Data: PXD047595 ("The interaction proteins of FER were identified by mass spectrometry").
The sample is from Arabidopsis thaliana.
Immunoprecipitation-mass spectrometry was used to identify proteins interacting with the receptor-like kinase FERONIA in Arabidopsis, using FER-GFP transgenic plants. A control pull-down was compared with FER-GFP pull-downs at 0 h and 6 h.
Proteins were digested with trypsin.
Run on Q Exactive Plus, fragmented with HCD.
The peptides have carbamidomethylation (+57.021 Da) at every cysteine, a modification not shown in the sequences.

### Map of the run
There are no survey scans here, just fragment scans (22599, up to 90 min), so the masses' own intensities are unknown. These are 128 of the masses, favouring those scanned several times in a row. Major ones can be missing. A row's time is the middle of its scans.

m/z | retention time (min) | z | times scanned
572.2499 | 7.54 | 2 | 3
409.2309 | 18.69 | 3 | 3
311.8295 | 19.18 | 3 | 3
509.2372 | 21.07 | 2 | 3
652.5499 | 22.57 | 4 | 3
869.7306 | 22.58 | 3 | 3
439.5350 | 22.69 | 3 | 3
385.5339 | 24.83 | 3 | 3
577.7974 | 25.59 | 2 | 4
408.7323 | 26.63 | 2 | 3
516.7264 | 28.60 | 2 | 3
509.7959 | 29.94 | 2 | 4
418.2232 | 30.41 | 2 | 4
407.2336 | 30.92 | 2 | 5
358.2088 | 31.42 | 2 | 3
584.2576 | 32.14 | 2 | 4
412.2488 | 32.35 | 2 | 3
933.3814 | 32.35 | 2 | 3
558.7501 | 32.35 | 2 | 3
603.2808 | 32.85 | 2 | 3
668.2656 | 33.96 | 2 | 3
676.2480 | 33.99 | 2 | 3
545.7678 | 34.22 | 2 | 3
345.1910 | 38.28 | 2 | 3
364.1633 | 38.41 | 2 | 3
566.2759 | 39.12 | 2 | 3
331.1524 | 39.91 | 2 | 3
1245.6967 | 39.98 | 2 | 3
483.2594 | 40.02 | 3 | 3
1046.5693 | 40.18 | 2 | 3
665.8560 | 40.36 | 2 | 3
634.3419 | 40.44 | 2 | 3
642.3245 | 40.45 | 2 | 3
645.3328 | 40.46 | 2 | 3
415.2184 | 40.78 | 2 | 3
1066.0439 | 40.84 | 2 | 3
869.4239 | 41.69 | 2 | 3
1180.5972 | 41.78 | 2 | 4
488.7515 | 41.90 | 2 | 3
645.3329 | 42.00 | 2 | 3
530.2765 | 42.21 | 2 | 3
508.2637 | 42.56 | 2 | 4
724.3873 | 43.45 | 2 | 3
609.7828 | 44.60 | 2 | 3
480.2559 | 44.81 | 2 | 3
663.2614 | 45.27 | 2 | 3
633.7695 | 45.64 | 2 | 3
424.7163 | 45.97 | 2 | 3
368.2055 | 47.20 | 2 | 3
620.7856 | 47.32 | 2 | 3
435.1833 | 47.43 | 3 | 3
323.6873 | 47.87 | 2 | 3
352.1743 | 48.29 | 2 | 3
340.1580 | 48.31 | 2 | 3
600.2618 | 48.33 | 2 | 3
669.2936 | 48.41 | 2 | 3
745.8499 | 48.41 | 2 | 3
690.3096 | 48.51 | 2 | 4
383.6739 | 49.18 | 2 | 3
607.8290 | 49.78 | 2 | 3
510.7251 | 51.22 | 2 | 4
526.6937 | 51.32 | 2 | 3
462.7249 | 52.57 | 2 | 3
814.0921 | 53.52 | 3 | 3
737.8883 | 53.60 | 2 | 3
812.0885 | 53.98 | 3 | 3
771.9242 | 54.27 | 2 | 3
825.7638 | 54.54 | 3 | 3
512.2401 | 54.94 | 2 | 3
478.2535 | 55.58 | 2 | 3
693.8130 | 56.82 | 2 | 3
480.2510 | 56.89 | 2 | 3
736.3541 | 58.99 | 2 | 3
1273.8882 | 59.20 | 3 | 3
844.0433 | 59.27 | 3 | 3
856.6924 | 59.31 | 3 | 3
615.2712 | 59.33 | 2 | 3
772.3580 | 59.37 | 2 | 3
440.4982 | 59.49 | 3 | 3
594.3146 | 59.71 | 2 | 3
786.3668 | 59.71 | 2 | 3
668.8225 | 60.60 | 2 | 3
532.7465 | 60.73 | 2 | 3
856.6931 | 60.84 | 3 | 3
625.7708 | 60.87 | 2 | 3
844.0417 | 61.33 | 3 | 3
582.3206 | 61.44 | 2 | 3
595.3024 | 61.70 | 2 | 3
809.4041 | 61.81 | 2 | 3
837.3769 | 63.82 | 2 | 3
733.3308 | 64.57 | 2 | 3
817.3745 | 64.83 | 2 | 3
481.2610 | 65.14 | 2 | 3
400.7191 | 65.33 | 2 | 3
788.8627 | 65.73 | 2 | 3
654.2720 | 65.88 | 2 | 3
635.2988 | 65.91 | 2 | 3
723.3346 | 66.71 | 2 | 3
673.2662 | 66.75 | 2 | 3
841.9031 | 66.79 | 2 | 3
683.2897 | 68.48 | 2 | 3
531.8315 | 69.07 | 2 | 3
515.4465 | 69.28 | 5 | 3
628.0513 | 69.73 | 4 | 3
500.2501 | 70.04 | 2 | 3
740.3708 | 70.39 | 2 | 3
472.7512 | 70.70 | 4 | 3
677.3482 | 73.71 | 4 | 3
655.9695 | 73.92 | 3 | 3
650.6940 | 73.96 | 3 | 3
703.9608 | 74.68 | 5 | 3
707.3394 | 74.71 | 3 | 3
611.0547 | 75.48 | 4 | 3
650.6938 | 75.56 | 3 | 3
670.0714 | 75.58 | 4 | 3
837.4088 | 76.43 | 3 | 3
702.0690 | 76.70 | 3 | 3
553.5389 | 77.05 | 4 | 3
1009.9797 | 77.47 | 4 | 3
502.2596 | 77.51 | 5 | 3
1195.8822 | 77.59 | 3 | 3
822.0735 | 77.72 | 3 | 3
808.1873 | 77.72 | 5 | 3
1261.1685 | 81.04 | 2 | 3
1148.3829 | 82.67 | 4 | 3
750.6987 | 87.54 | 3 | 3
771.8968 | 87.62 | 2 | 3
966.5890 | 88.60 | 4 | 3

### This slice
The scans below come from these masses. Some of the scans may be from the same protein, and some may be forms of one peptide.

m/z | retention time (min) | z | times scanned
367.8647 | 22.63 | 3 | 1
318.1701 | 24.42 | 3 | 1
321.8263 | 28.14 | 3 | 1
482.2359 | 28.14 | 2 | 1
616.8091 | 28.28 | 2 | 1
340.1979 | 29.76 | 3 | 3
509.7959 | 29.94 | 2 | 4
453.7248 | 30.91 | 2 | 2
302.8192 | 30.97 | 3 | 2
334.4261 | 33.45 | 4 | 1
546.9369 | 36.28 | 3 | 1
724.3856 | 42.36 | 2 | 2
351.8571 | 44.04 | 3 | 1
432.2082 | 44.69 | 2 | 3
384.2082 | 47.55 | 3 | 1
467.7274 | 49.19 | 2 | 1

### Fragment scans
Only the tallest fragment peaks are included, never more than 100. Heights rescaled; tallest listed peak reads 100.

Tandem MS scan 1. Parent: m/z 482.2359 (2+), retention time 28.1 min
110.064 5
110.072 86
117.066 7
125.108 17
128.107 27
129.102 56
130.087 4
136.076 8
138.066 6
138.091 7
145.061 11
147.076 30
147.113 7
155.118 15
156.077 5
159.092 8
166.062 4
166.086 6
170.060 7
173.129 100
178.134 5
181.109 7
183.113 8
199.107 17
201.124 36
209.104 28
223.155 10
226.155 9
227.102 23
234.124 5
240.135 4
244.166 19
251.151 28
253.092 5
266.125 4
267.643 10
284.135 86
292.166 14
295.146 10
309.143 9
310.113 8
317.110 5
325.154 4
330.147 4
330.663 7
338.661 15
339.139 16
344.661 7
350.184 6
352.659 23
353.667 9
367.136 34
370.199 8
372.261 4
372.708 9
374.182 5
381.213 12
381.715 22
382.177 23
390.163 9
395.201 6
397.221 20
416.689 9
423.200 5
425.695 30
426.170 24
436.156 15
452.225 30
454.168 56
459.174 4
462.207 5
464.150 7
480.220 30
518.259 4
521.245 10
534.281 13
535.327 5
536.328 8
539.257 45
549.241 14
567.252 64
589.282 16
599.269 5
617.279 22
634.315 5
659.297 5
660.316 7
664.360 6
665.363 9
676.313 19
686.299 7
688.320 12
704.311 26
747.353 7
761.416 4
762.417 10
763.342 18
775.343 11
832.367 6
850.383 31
Fragment matches:
m/z 147.08: y2 +AG
m/z 284.14: y3 +H
m/z 397.22: y4 +I
m/z 534.28: y5 +H
m/z 267.64: y5++
m/z 325.15: y6++ +D
m/z 353.67: y7++ +G
m/z 763.34: y8 +G
m/z 382.18: y8++
m/z 850.38: y9 +S
m/z 425.70: y9++
m/z 201.12: b2 +LS
m/z 567.25: b6
m/z 266.13: y3-H2O
m/z 688.32: y7-H2O
m/z 344.66: y7-H2O++
m/z 832.37: y9-H2O
m/z 416.69: y9-H2O++
m/z 183.11: b2-H2O
m/z 240.14: b3-H2O
m/z 549.24: b6-H2O
m/z 173.13: a2
m/z 539.26: a6
m/z 310.11: internal GDH
m/z 317.11: internal SGGD
m/z 367.14: internal GGDH
m/z 423.20: internal GDHI
m/z 110.07: H immonium
Candidate: LSGGDHIHAG (near certain)

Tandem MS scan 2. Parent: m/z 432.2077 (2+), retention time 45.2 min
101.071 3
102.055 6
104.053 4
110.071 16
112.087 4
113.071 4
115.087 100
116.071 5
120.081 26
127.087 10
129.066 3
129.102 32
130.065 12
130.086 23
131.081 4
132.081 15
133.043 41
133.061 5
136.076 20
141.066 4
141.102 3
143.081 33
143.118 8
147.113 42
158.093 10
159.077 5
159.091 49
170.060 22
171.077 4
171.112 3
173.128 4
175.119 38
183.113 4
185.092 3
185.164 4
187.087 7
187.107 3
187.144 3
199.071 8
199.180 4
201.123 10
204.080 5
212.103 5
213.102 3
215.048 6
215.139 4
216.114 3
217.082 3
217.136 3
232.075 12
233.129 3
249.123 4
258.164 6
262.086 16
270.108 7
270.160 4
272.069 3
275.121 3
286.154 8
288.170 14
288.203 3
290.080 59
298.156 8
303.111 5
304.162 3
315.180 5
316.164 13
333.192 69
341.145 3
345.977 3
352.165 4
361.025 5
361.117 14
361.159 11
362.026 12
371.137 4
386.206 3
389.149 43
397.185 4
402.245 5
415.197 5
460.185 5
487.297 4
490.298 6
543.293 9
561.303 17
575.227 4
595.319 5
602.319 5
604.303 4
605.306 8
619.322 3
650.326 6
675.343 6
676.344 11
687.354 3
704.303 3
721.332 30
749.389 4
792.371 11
Fragment matches:
m/z 147.11: y1 +K
m/z 333.19: y2 +W
m/z 561.30: y4 +EV
m/z 721.33: y5 +C
m/z 792.37: y6 +A
m/z 143.08: b2 +AA
m/z 303.11: b3 +C
m/z 129.10: y1-H2O
m/z 130.09: y1-NH3
m/z 315.18: y2-H2O
m/z 316.16: y2-NH3
m/z 543.29: y4-H2O
m/z 704.30: y5-NH3
m/z 352.17: y5-H2O++
m/z 115.09: a2
m/z 361.12: internal ACE
m/z 371.14: internal CEV-H2O
m/z 389.15: internal CEV
m/z 397.19: internal EVW-H2O
m/z 415.20: internal EVW
m/z 460.19: internal ACEV
m/z 575.23: internal CEVW
m/z 102.06: E immonium
m/z 133.04: C(cam) immonium
m/z 159.09: W immonium
Candidate: AACEVWK (very likely)

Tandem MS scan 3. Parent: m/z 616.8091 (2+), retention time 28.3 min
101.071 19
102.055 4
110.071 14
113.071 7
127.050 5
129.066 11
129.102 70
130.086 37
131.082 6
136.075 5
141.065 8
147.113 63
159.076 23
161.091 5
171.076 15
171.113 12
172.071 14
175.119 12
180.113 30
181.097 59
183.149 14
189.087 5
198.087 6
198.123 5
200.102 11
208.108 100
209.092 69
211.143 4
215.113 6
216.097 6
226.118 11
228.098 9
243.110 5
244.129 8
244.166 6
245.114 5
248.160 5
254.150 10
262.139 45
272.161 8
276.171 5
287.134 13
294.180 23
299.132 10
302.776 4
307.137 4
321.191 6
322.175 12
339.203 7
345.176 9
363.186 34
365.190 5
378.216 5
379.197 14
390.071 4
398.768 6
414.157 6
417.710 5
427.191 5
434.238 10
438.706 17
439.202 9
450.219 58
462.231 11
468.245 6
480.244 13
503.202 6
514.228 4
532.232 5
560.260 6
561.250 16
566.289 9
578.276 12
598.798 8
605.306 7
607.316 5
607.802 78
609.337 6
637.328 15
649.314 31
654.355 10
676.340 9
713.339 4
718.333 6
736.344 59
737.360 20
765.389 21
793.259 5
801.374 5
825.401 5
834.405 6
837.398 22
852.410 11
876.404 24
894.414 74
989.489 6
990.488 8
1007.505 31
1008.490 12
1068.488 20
Fragment matches:
m/z 147.11: y1 +K
m/z 262.14: y2 +D
m/z 363.19: y3 +T
m/z 450.22: y4 +S
m/z 578.28: y5 +Q
m/z 649.31: y6 +A
m/z 736.34: y7 +S
m/z 837.40: y8 +T
m/z 894.41: y9 +G
m/z 1007.51: y10 +I
m/z 226.12: b2 +QP
m/z 339.20: b3 +I
m/z 129.10: y1-H2O
m/z 130.09: y1-NH3
m/z 244.13: y2-H2O
m/z 245.11: y2-NH3
m/z 345.18: y3-H2O
m/z 561.25: y5-NH3
m/z 718.33: y7-H2O
m/z 876.40: y9-H2O
m/z 438.71: y9-H2O++
m/z 439.20: y9-NH3++
m/z 989.49: y10-H2O
m/z 208.11: b2-H2O
m/z 209.09: b2-NH3
m/z 321.19: b3-H2O
m/z 322.18: b3-NH3
m/z 378.22: b4-H2O
m/z 379.20: b4-NH3
m/z 480.24: b5-NH3
m/z 566.29: b6-H2O
m/z 637.33: b7-H2O
m/z 765.39: b8-H2O
m/z 1068.49: b11-H2O
m/z 101.07: a1
m/z 198.12: a2
m/z 607.80: precursor-H2O++
m/z 131.08: internal GT-CO
m/z 141.07: internal GT-H2O
m/z 159.08: internal GT
m/z 161.09: internal TS-CO
m/z 171.08: internal TS-H2O
m/z 171.11: internal IG
m/z 183.15: internal PI-CO
m/z 189.09: internal TS
m/z 198.09: internal QS-H2O
m/z 200.10: internal AQ
m/z 211.14: internal PI
m/z 216.10: internal QS
m/z 254.15: internal IGT-H2O
m/z 272.16: internal IGT
m/z 287.13: internal SAQ
Candidate: QPIGTSAQSTDK (near certain)

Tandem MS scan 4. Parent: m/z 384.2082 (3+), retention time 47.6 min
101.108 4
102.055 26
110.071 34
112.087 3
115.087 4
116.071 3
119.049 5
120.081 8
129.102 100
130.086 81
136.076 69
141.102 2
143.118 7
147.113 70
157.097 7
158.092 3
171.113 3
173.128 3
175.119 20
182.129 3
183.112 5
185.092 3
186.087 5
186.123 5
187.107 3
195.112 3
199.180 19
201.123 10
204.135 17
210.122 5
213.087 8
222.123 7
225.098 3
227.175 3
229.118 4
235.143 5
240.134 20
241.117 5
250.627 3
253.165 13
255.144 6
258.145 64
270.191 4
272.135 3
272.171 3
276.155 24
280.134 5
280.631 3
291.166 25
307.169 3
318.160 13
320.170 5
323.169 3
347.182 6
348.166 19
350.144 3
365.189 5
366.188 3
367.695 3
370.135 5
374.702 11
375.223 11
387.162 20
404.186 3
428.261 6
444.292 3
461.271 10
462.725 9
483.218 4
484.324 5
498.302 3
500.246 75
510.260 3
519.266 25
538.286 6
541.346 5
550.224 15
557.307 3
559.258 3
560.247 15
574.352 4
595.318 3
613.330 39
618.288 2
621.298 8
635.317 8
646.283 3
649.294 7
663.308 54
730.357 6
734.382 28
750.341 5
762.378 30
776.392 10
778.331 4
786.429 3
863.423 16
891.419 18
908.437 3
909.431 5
Fragment matches:
m/z 147.11: y1 +K
m/z 276.16: y2 +E
m/z 375.22: y3 +V
m/z 538.29: y4 +Y
m/z 462.73: y7++ +RDD
m/z 519.27: y8++ +L
m/z 227.18: b2 +LL
m/z 498.30: b4 +RD
m/z 613.33: b5 +D
m/z 307.17: b5++
m/z 776.39: b6 +Y
m/z 129.10: y1-H2O
m/z 130.09: y1-NH3
m/z 258.15: y2-H2O
m/z 510.26: y8-H2O++
m/z 595.32: b5-H2O
m/z 199.18: a2
m/z 387.16: internal RDD
m/z 500.25: internal LRDD
m/z 550.22: internal RDDY
m/z 101.11: K immonium
m/z 102.06: E immonium
m/z 112.09: R-NH3 immonium
m/z 136.08: Y immonium
Candidate: LLRDDYVEK (near certain)

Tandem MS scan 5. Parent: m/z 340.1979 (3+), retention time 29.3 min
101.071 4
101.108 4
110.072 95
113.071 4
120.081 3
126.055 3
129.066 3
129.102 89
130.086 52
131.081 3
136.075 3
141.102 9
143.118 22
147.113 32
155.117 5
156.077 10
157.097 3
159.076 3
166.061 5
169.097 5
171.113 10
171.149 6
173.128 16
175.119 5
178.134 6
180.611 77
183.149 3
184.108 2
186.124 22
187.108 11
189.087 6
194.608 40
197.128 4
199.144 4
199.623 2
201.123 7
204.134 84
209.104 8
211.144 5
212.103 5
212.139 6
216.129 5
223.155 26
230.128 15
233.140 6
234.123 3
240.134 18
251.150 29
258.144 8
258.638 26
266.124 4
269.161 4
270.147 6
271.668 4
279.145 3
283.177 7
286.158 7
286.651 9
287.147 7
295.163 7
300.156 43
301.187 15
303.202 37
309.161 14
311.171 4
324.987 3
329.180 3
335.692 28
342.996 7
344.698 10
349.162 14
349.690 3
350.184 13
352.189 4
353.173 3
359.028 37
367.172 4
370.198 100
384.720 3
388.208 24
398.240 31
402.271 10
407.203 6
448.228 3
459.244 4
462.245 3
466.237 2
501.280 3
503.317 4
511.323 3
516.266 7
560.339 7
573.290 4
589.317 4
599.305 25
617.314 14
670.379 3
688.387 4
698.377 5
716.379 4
Fragment matches:
m/z 147.11: y1 +K
m/z 204.13: y2 +G
m/z 303.20: y3 +V
m/z 402.27: y4 +V
m/z 503.32: y5 +T
m/z 560.34: y6 +G
m/z 384.72: y8++ +HA
m/z 251.15: b2 +HI
m/z 388.21: b3 +H
m/z 194.61: b3++
m/z 459.24: b4 +A
m/z 230.13: b4++
m/z 516.27: b5 +G
m/z 258.64: b5++
m/z 617.31: b6 +T
m/z 309.16: b6++
m/z 716.38: b7 +V
m/z 129.10: y1-H2O
m/z 130.09: y1-NH3
m/z 186.12: y2-H2O
m/z 187.11: y2-NH3
m/z 271.67: y6-H2O++
m/z 233.14: b2-H2O
m/z 370.20: b3-H2O
m/z 599.31: b6-H2O
m/z 300.16: b6-H2O++
m/z 698.38: b7-H2O
m/z 349.69: b7-H2O++
m/z 223.16: a2
m/z 589.32: a6
m/z 688.39: a7
m/z 101.07: internal AG-CO
m/z 129.07: internal AG
m/z 131.08: internal GT-CO
m/z 157.10: internal VG
m/z 159.08: internal GT
m/z 171.15: internal VV-CO
m/z 173.13: internal TV-CO
m/z 199.14: internal VV
m/z 201.12: internal TV
m/z 209.10: internal HA
m/z 240.13: internal GTV-H2O
m/z 258.14: internal GTV
m/z 266.12: internal HAG
m/z 329.18: internal AGTV
m/z 367.17: internal HAGT
m/z 101.11: K immonium
m/z 110.07: H immonium
Candidate: HIHAGTVVGK (near certain)

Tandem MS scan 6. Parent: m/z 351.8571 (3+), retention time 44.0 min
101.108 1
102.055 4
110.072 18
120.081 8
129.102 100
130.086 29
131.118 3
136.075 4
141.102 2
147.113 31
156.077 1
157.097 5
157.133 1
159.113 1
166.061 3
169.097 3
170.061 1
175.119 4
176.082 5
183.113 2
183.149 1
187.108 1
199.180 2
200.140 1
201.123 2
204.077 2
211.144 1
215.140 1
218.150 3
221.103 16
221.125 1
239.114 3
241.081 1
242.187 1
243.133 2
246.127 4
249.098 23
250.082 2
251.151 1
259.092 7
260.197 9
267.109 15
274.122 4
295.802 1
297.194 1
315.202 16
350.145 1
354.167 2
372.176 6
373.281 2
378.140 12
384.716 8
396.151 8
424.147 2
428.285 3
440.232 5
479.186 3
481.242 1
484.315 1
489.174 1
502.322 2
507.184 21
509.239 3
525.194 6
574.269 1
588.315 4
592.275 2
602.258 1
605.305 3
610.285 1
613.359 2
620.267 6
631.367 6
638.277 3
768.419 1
Fragment matches:
m/z 147.11: y1 +K
m/z 260.20: y2 +L
m/z 373.28: y3 +L
m/z 502.32: y4 +E
m/z 631.37: y5 +E
m/z 768.42: y6 +H
m/z 384.72: y6++
m/z 157.10: b2 +GV
m/z 130.09: y1-NH3
m/z 242.19: y2-H2O
m/z 484.32: y4-H2O
m/z 613.36: y5-H2O
m/z 440.23: y7-H2O++
m/z 129.10: a2
m/z 215.14: internal EL-CO
m/z 239.11: internal EH-CO
m/z 241.08: internal EE-H2O
m/z 243.13: internal EL
m/z 249.10: internal EH-H2O
m/z 259.09: internal EE
m/z 267.11: internal EH
m/z 354.17: internal EEL-H2O
m/z 372.18: internal EEL
m/z 378.14: internal EHE-H2O
m/z 396.15: internal EHE
m/z 509.24: internal HEEL
m/z 525.19: internal EHEE
m/z 101.11: K immonium
m/z 102.06: E immonium
m/z 110.07: H immonium
Candidate: GVEHEELLK (near certain)

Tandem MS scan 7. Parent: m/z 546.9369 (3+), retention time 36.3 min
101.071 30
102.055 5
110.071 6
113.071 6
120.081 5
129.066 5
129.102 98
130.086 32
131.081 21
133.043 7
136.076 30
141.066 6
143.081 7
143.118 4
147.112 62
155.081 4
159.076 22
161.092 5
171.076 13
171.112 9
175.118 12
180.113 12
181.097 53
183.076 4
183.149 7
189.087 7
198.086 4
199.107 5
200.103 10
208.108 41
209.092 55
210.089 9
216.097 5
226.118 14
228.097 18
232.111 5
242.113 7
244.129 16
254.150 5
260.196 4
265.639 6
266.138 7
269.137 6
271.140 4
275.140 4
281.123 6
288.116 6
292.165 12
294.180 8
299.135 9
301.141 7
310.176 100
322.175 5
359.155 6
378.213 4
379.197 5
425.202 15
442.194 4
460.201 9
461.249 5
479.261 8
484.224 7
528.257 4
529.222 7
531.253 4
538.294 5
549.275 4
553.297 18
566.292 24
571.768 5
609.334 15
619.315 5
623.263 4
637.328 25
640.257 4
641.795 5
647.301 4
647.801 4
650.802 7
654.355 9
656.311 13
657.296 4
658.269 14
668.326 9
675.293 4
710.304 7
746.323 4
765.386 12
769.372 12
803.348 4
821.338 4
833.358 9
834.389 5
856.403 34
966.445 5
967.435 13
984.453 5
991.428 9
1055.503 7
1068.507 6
Against scan 3, this peptide measures about 406.19 Da heavier. The peaks in common include that scan's b2 and y1. Shifted by that mass: that scan's y2 to 668.33 (y5 here), y3 to 769.37 (y6 here), y4 to 856.40 (y7 here), y5 to 984.45 (y8 here), y6 to 1055.50 (y9 here).
Fragment matches:
m/z 147.11: y1 +K
m/z 310.18: y2 +Y
m/z 425.20: y3 +D
m/z 553.30: y4 +K
m/z 668.33: y5 +D
m/z 769.37: y6 +T
m/z 856.40: y7 +S
m/z 984.45: y8 +Q
m/z 1055.50: y9 +A
m/z 528.26: y9++
m/z 571.77: y10++ +S
m/z 650.80: y12++ +GT
m/z 226.12: b2 +QP
m/z 129.10: y1-H2O
m/z 130.09: y1-NH3
m/z 292.17: y2-H2O
m/z 966.45: y8-H2O
m/z 967.44: y8-NH3
m/z 484.22: y8-NH3++
m/z 641.80: y12-H2O++
m/z 208.11: b2-H2O
m/z 209.09: b2-NH3
m/z 322.18: b3-NH3
m/z 378.21: b4-H2O
m/z 379.20: b4-NH3
m/z 479.26: b5-H2O
m/z 566.29: b6-H2O
m/z 637.33: b7-H2O
m/z 765.39: b8-H2O
m/z 656.31: b13-H2O++
m/z 101.07: a1
m/z 131.08: internal GT-CO
m/z 141.07: internal GT-H2O
m/z 143.12: internal IG-CO
m/z 159.08: internal GT
m/z 161.09: internal TS-CO
m/z 171.08: internal TS-H2O
m/z 171.11: internal IG
m/z 189.09: internal TS
m/z 198.09: internal QS-H2O
m/z 200.10: internal AQ
m/z 216.10: internal QS
m/z 244.13: internal DK
m/z 359.16: internal DKD
m/z 460.20: internal TDKD
m/z 136.08: Y immonium
Candidate: QPIGTSAQSTDKDYK (near certain)

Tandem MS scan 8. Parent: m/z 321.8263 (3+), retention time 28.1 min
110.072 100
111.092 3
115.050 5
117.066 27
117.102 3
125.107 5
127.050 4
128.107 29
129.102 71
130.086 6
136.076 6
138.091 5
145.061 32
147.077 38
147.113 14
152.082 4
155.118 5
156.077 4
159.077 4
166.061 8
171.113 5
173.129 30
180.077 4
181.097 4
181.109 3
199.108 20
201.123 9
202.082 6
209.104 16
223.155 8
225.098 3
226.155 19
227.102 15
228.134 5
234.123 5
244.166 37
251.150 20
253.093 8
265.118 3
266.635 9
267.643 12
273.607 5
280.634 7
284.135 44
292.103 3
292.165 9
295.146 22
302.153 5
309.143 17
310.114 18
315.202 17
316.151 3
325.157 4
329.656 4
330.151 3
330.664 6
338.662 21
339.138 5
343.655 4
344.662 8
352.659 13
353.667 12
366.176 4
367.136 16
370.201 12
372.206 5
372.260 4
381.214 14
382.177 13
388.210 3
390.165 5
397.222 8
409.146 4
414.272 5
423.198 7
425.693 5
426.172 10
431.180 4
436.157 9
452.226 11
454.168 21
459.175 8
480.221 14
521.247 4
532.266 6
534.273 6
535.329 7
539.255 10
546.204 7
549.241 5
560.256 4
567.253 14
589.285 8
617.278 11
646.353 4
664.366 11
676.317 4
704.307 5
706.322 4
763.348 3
Same neutral mass as scan 1, at another charge and at about the same time. The peaks in common include that scan's y4, y5, y5++, y6++, y7++, y8, y8++ and y9++.
Fragment matches:
m/z 147.08: y2 +AG
m/z 284.14: y3 +H
m/z 397.22: y4 +I
m/z 534.27: y5 +H
m/z 267.64: y5++
m/z 325.16: y6++ +D
m/z 706.32: y7 +G
m/z 353.67: y7++
m/z 763.35: y8 +G
m/z 382.18: y8++
m/z 425.69: y9++ +S
m/z 201.12: b2 +LS
m/z 567.25: b6
m/z 344.66: y7-H2O++
m/z 549.24: b6-H2O
m/z 173.13: a2
m/z 539.26: a6
m/z 316.15: precursor-NH3+++
m/z 202.08: internal SGG
m/z 310.11: internal GDH
m/z 366.18: internal DHI
m/z 367.14: internal GGDH
m/z 388.21: internal HIH
m/z 423.20: internal GDHI
m/z 110.07: H immonium
Candidate: LSGGDHIHAG (near certain)

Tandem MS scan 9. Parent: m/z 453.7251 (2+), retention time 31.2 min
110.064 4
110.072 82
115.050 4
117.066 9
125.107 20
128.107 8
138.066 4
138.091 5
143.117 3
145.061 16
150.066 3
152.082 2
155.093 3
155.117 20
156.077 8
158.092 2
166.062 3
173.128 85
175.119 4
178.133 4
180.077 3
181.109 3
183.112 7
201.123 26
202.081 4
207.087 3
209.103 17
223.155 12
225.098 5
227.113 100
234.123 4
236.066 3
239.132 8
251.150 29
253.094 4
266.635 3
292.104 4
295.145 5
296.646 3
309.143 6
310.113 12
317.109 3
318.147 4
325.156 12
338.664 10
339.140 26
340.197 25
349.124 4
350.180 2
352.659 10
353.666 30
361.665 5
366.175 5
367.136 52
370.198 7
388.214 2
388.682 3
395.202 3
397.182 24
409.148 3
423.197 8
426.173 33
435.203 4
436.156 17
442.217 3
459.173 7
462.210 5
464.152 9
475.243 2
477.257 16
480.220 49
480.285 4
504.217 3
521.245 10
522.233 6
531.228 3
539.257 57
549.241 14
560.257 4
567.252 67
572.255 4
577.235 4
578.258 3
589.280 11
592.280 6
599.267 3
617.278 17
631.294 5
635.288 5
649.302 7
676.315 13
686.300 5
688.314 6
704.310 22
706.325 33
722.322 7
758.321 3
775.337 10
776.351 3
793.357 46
Relative to scan 8, this peptide measures about 57.02 Da lighter. Recurring here: scan 8's b2 and b6. Shifted by that mass, divided by the ion's charge: scan 8's y3 to 227.11 (y2 here), y4 to 340.20 (y3 here), y5 to 477.26 (y4 here), y5++ to 239.13 (y4++ here), y6++ to 296.65 (y5++ here).
Fragment matches:
m/z 227.11: y2 +HA
m/z 340.20: y3 +I
m/z 477.26: y4 +H
m/z 239.13: y4++
m/z 592.28: y5 +D
m/z 296.65: y5++
m/z 649.30: y6 +G
m/z 325.16: y6++
m/z 706.33: y7 +G
m/z 353.67: y7++
m/z 793.36: y8 +S
m/z 397.18: y8++
m/z 201.12: b2 +LS
m/z 567.25: b6
m/z 209.10: y2-H2O
m/z 631.29: y6-H2O
m/z 688.31: y7-H2O
m/z 183.11: b2-H2O
m/z 549.24: b6-H2O
m/z 173.13: a2
m/z 539.26: a6
m/z 115.05: internal GG
m/z 117.07: internal SG-CO
m/z 145.06: internal SG
m/z 202.08: internal SGG
m/z 223.16: internal HI-CO
m/z 225.10: internal DH-CO
m/z 251.15: internal HI
m/z 253.09: internal DH
m/z 310.11: internal GDH
m/z 317.11: internal SGGD
m/z 366.18: internal DHI
m/z 367.14: internal GGDH
m/z 423.20: internal GDHI
m/z 110.07: H immonium
Candidate: LSGGDHIHA (near certain)

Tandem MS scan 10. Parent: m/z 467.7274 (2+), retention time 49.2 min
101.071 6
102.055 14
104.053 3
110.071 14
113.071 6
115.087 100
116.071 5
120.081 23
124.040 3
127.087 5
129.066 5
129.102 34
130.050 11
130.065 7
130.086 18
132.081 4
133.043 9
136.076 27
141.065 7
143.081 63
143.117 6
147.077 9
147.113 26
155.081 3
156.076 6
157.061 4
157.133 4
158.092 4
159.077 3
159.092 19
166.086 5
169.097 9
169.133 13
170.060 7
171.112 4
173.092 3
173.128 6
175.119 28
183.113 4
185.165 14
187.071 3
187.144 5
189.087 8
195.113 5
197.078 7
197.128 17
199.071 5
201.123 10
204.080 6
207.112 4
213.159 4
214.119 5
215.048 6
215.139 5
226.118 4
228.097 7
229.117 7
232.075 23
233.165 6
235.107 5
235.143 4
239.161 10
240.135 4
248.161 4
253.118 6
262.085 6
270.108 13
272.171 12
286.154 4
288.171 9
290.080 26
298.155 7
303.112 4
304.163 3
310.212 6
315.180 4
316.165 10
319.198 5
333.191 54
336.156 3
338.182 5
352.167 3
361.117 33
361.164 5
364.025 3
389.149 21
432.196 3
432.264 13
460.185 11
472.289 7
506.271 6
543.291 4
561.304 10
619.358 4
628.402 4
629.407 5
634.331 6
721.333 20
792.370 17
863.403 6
Against scan 2, this peptide measures about 71.04 Da heavier. The peaks in common include scan 2's b2, y1, y2, y4, y5 and y6.
Fragment matches:
m/z 147.11: y1 +K
m/z 333.19: y2 +W
m/z 432.26: y3 +V
m/z 561.30: y4 +E
m/z 721.33: y5 +C
m/z 792.37: y6 +A
m/z 863.40: y7 +A
m/z 143.08: b2 +AA
m/z 214.12: b3 +A
m/z 129.10: y1-H2O
m/z 130.09: y1-NH3
m/z 315.18: y2-H2O
m/z 316.17: y2-NH3
m/z 543.29: y4-H2O
m/z 352.17: y5-H2O++
m/z 115.09: a2
m/z 303.11: internal AAC
m/z 361.12: internal ACE
m/z 389.15: internal CEV
m/z 460.19: internal ACEV
m/z 102.06: E immonium
m/z 133.04: C(cam) immonium
m/z 159.09: W immonium
Candidate: AAACEVWK (near certain)

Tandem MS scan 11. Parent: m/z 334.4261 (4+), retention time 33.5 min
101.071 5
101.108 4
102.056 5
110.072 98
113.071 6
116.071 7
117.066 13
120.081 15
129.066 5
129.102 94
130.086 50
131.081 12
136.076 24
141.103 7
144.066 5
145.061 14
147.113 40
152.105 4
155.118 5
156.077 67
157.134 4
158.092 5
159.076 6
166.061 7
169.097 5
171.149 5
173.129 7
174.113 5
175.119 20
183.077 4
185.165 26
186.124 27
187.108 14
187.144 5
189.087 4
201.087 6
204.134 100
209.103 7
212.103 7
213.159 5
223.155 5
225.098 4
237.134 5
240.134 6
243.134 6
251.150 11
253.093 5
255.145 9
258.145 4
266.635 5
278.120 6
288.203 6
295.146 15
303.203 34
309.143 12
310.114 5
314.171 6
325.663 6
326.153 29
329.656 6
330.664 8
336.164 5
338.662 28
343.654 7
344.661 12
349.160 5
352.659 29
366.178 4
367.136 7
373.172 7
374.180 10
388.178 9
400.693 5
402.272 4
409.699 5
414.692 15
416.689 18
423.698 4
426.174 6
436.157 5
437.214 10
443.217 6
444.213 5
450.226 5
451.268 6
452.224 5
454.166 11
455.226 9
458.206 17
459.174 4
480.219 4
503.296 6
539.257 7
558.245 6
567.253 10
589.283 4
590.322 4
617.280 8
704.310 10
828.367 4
Compared with scan 5, this peptide measures about 316.10 Da heavier. Recurring here: scan 5's y1, y2, y3 and y4. Shifted by that mass, divided by the ion's charge: scan 5's b2 to 567.25 (b6 here), b3 to 704.31 (b7 here), b3++ to 352.66 (b7++ here), b4++ to 388.18 (b8++ here), b5++ to 416.69 (b9++ here).
Fragment matches:
m/z 147.11: y1 +K
m/z 204.13: y2 +G
m/z 303.20: y3 +V
m/z 152.11: y3++
m/z 402.27: y4 +V
m/z 145.06: b2 +SG
m/z 454.17: b5 +GDH
m/z 567.25: b6 +I
m/z 704.31: b7 +H
m/z 352.66: b7++
m/z 388.18: b8++ +A
m/z 416.69: b9++ +G
m/z 129.10: y1-H2O
m/z 130.09: y1-NH3
m/z 186.12: y2-H2O
m/z 187.11: y2-NH3
m/z 436.16: b5-H2O
m/z 343.65: b7-H2O++
m/z 458.21: b10-H2O++
m/z 117.07: a2
m/z 426.17: a5
m/z 539.26: a6
m/z 240.13: internal GTV-H2O
m/z 258.15: internal GTV
m/z 310.11: internal GDH
m/z 366.18: internal DHI
m/z 367.14: internal GGDH
m/z 101.11: K immonium
m/z 110.07: H immonium
Candidate: SGGDHIHAGTVVGK (near certain)

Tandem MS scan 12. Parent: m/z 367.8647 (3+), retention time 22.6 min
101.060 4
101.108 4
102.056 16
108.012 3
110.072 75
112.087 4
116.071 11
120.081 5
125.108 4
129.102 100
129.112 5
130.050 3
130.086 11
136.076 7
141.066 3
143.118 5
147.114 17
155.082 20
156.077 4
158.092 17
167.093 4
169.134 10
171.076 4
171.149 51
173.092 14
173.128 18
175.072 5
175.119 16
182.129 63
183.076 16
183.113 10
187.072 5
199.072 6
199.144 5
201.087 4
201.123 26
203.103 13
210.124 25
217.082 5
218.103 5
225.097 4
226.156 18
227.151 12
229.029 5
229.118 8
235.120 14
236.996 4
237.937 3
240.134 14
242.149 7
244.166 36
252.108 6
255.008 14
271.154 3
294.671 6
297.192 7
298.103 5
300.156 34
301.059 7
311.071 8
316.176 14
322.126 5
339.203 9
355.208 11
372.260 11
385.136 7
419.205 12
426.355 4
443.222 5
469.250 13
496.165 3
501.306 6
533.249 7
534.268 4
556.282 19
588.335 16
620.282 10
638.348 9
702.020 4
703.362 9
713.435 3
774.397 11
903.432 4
Fragment matches:
m/z 147.11: y1 +K
m/z 244.17: y2 +P
m/z 372.26: y3 +K
m/z 501.31: y4 +E
m/z 588.34: y5 +S
m/z 294.67: y5++
m/z 703.36: y6 +D
m/z 774.40: y7 +A
m/z 903.43: y8 +E
m/z 199.14: b2 +VV
m/z 129.10: y1-H2O
m/z 130.09: y1-NH3
m/z 226.16: y2-H2O
m/z 242.15: y4-H2O++
m/z 443.22: y8-H2O++
m/z 171.15: a2
m/z 101.11: K immonium
m/z 102.06: E immonium
Candidate: VVEADSEKPK (near certain)

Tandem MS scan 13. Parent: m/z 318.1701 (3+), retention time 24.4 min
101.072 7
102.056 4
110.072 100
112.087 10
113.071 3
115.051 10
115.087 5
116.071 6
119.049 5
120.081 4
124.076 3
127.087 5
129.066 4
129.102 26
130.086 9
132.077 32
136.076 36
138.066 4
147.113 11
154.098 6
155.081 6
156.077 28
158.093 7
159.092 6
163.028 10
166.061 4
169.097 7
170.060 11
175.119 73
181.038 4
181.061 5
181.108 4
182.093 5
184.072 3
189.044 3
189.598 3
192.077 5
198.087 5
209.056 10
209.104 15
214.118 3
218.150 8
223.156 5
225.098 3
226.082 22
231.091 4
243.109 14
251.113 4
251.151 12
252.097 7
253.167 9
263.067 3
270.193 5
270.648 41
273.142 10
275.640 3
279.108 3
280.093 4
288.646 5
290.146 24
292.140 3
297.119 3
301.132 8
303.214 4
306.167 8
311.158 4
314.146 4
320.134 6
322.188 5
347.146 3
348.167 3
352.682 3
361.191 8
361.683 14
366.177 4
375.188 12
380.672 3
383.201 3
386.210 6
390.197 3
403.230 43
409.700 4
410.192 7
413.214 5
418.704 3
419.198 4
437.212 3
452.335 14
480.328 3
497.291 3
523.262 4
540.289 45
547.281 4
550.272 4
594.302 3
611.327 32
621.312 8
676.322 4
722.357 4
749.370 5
Fragment matches:
m/z 175.12: y1 +R
m/z 290.15: y2 +D
m/z 403.23: y3 +L
m/z 540.29: y4 +H
m/z 270.65: y4++
m/z 611.33: y5 +A
m/z 306.17: y5++
m/z 214.12: b2 +VN
m/z 413.21: b4 +QA
m/z 550.27: b5 +H
m/z 275.64: b5++
m/z 158.09: y1-NH3
m/z 523.26: y4-NH3
m/z 594.30: y5-NH3
m/z 722.36: y6-NH3
m/z 361.19: y6-H2O++
m/z 361.68: y6-NH3++
m/z 418.70: y7-NH3++
m/z 181.11: internal AH-CO
m/z 209.10: internal AH
m/z 223.16: internal HL-CO
m/z 243.11: internal NQ
m/z 251.15: internal HL
m/z 314.15: internal NQA
m/z 322.19: internal AHL
m/z 366.18: internal HLD
m/z 437.21: internal AHLD
m/z 101.07: Q immonium
m/z 110.07: H immonium
m/z 112.09: R-NH3 immonium
Candidate: VNQAHLDR (near certain)

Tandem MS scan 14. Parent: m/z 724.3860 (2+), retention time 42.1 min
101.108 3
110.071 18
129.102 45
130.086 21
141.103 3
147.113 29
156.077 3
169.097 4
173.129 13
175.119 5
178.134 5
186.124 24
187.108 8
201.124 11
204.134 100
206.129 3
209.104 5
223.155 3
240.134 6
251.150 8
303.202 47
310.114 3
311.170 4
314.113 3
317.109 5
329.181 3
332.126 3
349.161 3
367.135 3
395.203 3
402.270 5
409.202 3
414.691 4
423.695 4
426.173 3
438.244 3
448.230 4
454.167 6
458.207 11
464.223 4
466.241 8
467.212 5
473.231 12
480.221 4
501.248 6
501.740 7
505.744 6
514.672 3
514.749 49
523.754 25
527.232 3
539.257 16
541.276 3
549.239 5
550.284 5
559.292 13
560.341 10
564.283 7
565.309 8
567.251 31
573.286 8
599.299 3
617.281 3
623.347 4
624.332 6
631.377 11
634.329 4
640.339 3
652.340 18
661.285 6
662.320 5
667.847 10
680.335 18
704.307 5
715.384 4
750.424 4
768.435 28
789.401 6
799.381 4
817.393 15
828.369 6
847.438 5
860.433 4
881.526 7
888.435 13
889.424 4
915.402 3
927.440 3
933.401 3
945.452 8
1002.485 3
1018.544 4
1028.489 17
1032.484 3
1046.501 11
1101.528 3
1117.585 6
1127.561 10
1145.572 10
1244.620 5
Compared with scan 11, this peptide measures about 113.08 Da heavier. The peaks in common include scan 11's y1, y2, y3 and y4. Shifted by that mass, divided by the ion's charge: scan 11's b5 to 567.25 (b6 here), b6 to 680.34 (b7 here), b7 to 817.39 (b8 here), b7++ to 409.20 (b8++ here), b9++ to 473.23 (b10++ here).
Fragment matches:
m/z 147.11: y1 +K
m/z 204.13: y2 +G
m/z 303.20: y3 +V
m/z 402.27: y4 +V
m/z 560.34: y6 +GT
m/z 631.38: y7 +A
m/z 768.44: y8 +H
m/z 881.53: y9 +I
m/z 624.33: y13++
m/z 667.85: y14++ +S
m/z 201.12: b2 +LS
m/z 567.25: b6
m/z 680.34: b7 +I
m/z 817.39: b8 +H
m/z 409.20: b8++
m/z 888.44: b9 +A
m/z 945.45: b10 +G
m/z 473.23: b10++
m/z 1046.50: b11 +T
m/z 523.75: b11++
m/z 1145.57: b12 +V
m/z 573.29: b12++
m/z 129.10: y1-H2O
m/z 130.09: y1-NH3
m/z 186.12: y2-H2O
m/z 187.11: y2-NH3
m/z 750.42: y8-H2O
m/z 240.13: b3-H2O
m/z 549.24: b6-H2O
m/z 662.32: b7-H2O
m/z 799.38: b8-H2O
m/z 927.44: b10-H2O
m/z 464.22: b10-H2O++
m/z 1028.49: b11-H2O
m/z 514.75: b11-H2O++
m/z 1127.56: b12-H2O
m/z 564.28: b12-H2O++
m/z 173.13: a2
m/z 539.26: a6
m/z 652.34: a7
m/z 789.40: a8
m/z 860.43: a9
m/z 715.38: precursor-H2O++
m/z 209.10: internal HA
m/z 223.16: internal HI-CO
m/z 251.15: internal HI
m/z 310.11: internal GDH
m/z 317.11: internal SGGD
m/z 329.18: internal AGTV
m/z 367.14: internal GGDH
m/z 101.11: K immonium
m/z 110.07: H immonium
Candidate: LSGGDHIHAGTVVGK (near certain)

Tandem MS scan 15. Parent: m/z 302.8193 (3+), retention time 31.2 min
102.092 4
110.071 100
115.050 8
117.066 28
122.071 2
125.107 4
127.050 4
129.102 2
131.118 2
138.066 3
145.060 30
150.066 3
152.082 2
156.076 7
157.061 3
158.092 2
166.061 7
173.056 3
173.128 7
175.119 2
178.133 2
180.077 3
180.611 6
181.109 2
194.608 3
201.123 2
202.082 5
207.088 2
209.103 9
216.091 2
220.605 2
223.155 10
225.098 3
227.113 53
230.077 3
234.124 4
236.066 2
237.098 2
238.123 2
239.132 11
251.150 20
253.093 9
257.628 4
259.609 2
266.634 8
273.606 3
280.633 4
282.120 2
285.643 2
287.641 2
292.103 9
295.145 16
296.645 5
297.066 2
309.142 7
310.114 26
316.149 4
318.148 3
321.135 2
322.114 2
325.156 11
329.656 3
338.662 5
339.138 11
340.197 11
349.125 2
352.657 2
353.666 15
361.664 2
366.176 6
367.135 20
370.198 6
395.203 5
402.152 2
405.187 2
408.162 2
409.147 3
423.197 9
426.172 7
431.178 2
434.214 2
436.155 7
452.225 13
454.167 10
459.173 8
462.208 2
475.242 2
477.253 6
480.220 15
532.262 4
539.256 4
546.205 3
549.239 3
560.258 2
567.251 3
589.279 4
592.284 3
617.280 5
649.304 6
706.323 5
The same neutral mass as scan 9, at another charge and at about the same time. Shared peaks include that scan's y4, y4++, y5, y5++, y6, y6++, y7 and y7++.
Fragment matches:
m/z 227.11: y2 +HA
m/z 340.20: y3 +I
m/z 477.25: y4 +H
m/z 239.13: y4++
m/z 592.28: y5 +D
m/z 296.65: y5++
m/z 649.30: y6 +G
m/z 325.16: y6++
m/z 706.32: y7 +G
m/z 353.67: y7++
m/z 201.12: b2 +LS
m/z 567.25: b6
m/z 209.10: y2-H2O
m/z 287.64: y5-H2O++
m/z 316.15: y6-H2O++
m/z 549.24: b6-H2O
m/z 173.13: a2
m/z 539.26: a6
m/z 202.08: internal SGG
m/z 230.08: internal GGD
m/z 310.11: internal GDH
m/z 366.18: internal DHI
m/z 367.14: internal GGDH
m/z 423.20: internal GDHI
m/z 110.07: H immonium
Candidate: LSGGDHIHA (near certain)

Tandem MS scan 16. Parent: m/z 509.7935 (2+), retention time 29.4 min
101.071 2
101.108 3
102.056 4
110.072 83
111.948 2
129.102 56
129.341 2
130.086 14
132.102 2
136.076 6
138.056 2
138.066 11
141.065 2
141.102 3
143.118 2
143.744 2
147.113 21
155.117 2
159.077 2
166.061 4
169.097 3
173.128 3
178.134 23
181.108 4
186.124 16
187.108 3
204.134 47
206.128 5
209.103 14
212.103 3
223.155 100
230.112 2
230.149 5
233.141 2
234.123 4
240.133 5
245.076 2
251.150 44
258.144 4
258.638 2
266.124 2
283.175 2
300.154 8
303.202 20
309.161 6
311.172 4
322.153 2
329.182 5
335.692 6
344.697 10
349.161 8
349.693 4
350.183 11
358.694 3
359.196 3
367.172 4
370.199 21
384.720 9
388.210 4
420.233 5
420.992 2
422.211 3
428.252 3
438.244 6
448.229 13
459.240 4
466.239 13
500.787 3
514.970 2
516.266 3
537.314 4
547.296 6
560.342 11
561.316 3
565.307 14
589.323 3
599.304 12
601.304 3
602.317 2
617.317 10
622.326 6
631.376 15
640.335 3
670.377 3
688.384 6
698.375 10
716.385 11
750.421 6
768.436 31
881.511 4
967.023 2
Same neutral mass as scan 5, at another charge and at about the same time. The peaks in common include that scan's b6, b6++, b7, y1, y2, y3, y6 and y8++.
Fragment matches:
m/z 147.11: y1 +K
m/z 204.13: y2 +G
m/z 303.20: y3 +V
m/z 560.34: y6 +GTV
m/z 631.38: y7 +A
m/z 768.44: y8 +H
m/z 384.72: y8++
m/z 881.51: y9 +I
m/z 251.15: b2 +HI
m/z 388.21: b3 +H
m/z 459.24: b4 +A
m/z 516.27: b5 +G
m/z 258.64: b5++
m/z 617.32: b6 +T
m/z 309.16: b6++
m/z 716.39: b7 +V
m/z 358.69: b7++
m/z 129.10: y1-H2O
m/z 130.09: y1-NH3
m/z 186.12: y2-H2O
m/z 187.11: y2-NH3
m/z 750.42: y8-H2O
m/z 233.14: b2-H2O
m/z 370.20: b3-H2O
m/z 599.30: b6-H2O
m/z 300.15: b6-H2O++
m/z 698.38: b7-H2O
m/z 349.69: b7-H2O++
m/z 223.16: a2
m/z 589.32: a6
m/z 688.38: a7
m/z 500.79: precursor-H2O++
m/z 141.07: internal GT-H2O
m/z 159.08: internal GT
m/z 181.11: internal HA-CO
m/z 209.10: internal HA
m/z 212.10: internal AGT-H2O
m/z 230.11: internal AGT
m/z 240.13: internal GTV-H2O
m/z 258.14: internal GTV
m/z 266.12: internal HAG
m/z 329.18: internal AGTV
m/z 367.17: internal HAGT
m/z 101.11: K immonium
m/z 110.07: H immonium
Candidate: HIHAGTVVGK (near certain)

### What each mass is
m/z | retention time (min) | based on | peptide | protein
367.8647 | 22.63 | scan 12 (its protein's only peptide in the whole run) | VVEADSEKPK | KEA1 (rests on one peptide)
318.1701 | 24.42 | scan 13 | VNQAHLDR | MPPalpha1
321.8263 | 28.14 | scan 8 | LSGGDHIHAG | rbcL
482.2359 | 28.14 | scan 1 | LSGGDHIHAG | rbcL
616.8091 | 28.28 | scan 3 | QPIGTSAQSTDK | PIP1.4
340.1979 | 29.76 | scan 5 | HIHAGTVVGK | rbcL
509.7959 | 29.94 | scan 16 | HIHAGTVVGK | rbcL
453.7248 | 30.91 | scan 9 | LSGGDHIHA | rbcL
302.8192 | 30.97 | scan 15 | LSGGDHIHA | rbcL
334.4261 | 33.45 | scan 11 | SGGDHIHAGTVVGK | rbcL
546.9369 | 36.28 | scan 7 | QPIGTSAQSTDKDYK | PIP1.4
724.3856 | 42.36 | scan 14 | LSGGDHIHAGTVVGK | rbcL
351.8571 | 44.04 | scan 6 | GVEHEELLK | MPPalpha1
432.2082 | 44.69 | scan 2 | AACEVWK | rbcL
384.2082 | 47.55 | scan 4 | LLRDDYVEK | rbcL
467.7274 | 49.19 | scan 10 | AAACEVWK | rbcL

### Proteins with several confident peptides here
- Scans 1, 2, 4, 5, 8, 9, 10, 11, 14, 15 and 16: 8 peptides of Ribulose bisphosphate carboxylase large chain (rbcL, O03042). These scans cover residues 320-334, 348-356 and 456-463 of its 479 residues.
- Scans 3 and 7: 2 peptides of Probable aquaporin PIP1-4 (PIP1.4, Q39196). These scans cover residues 19-33 of its 287 residues.
- Scans 6 and 13: 2 peptides of Probable mitochondrial-processing peptidase subunit alpha-1, mitochondrial (MPPalpha1, Q9ZU25). These scans cover residues 264-272 and 411-418 of its 503 residues.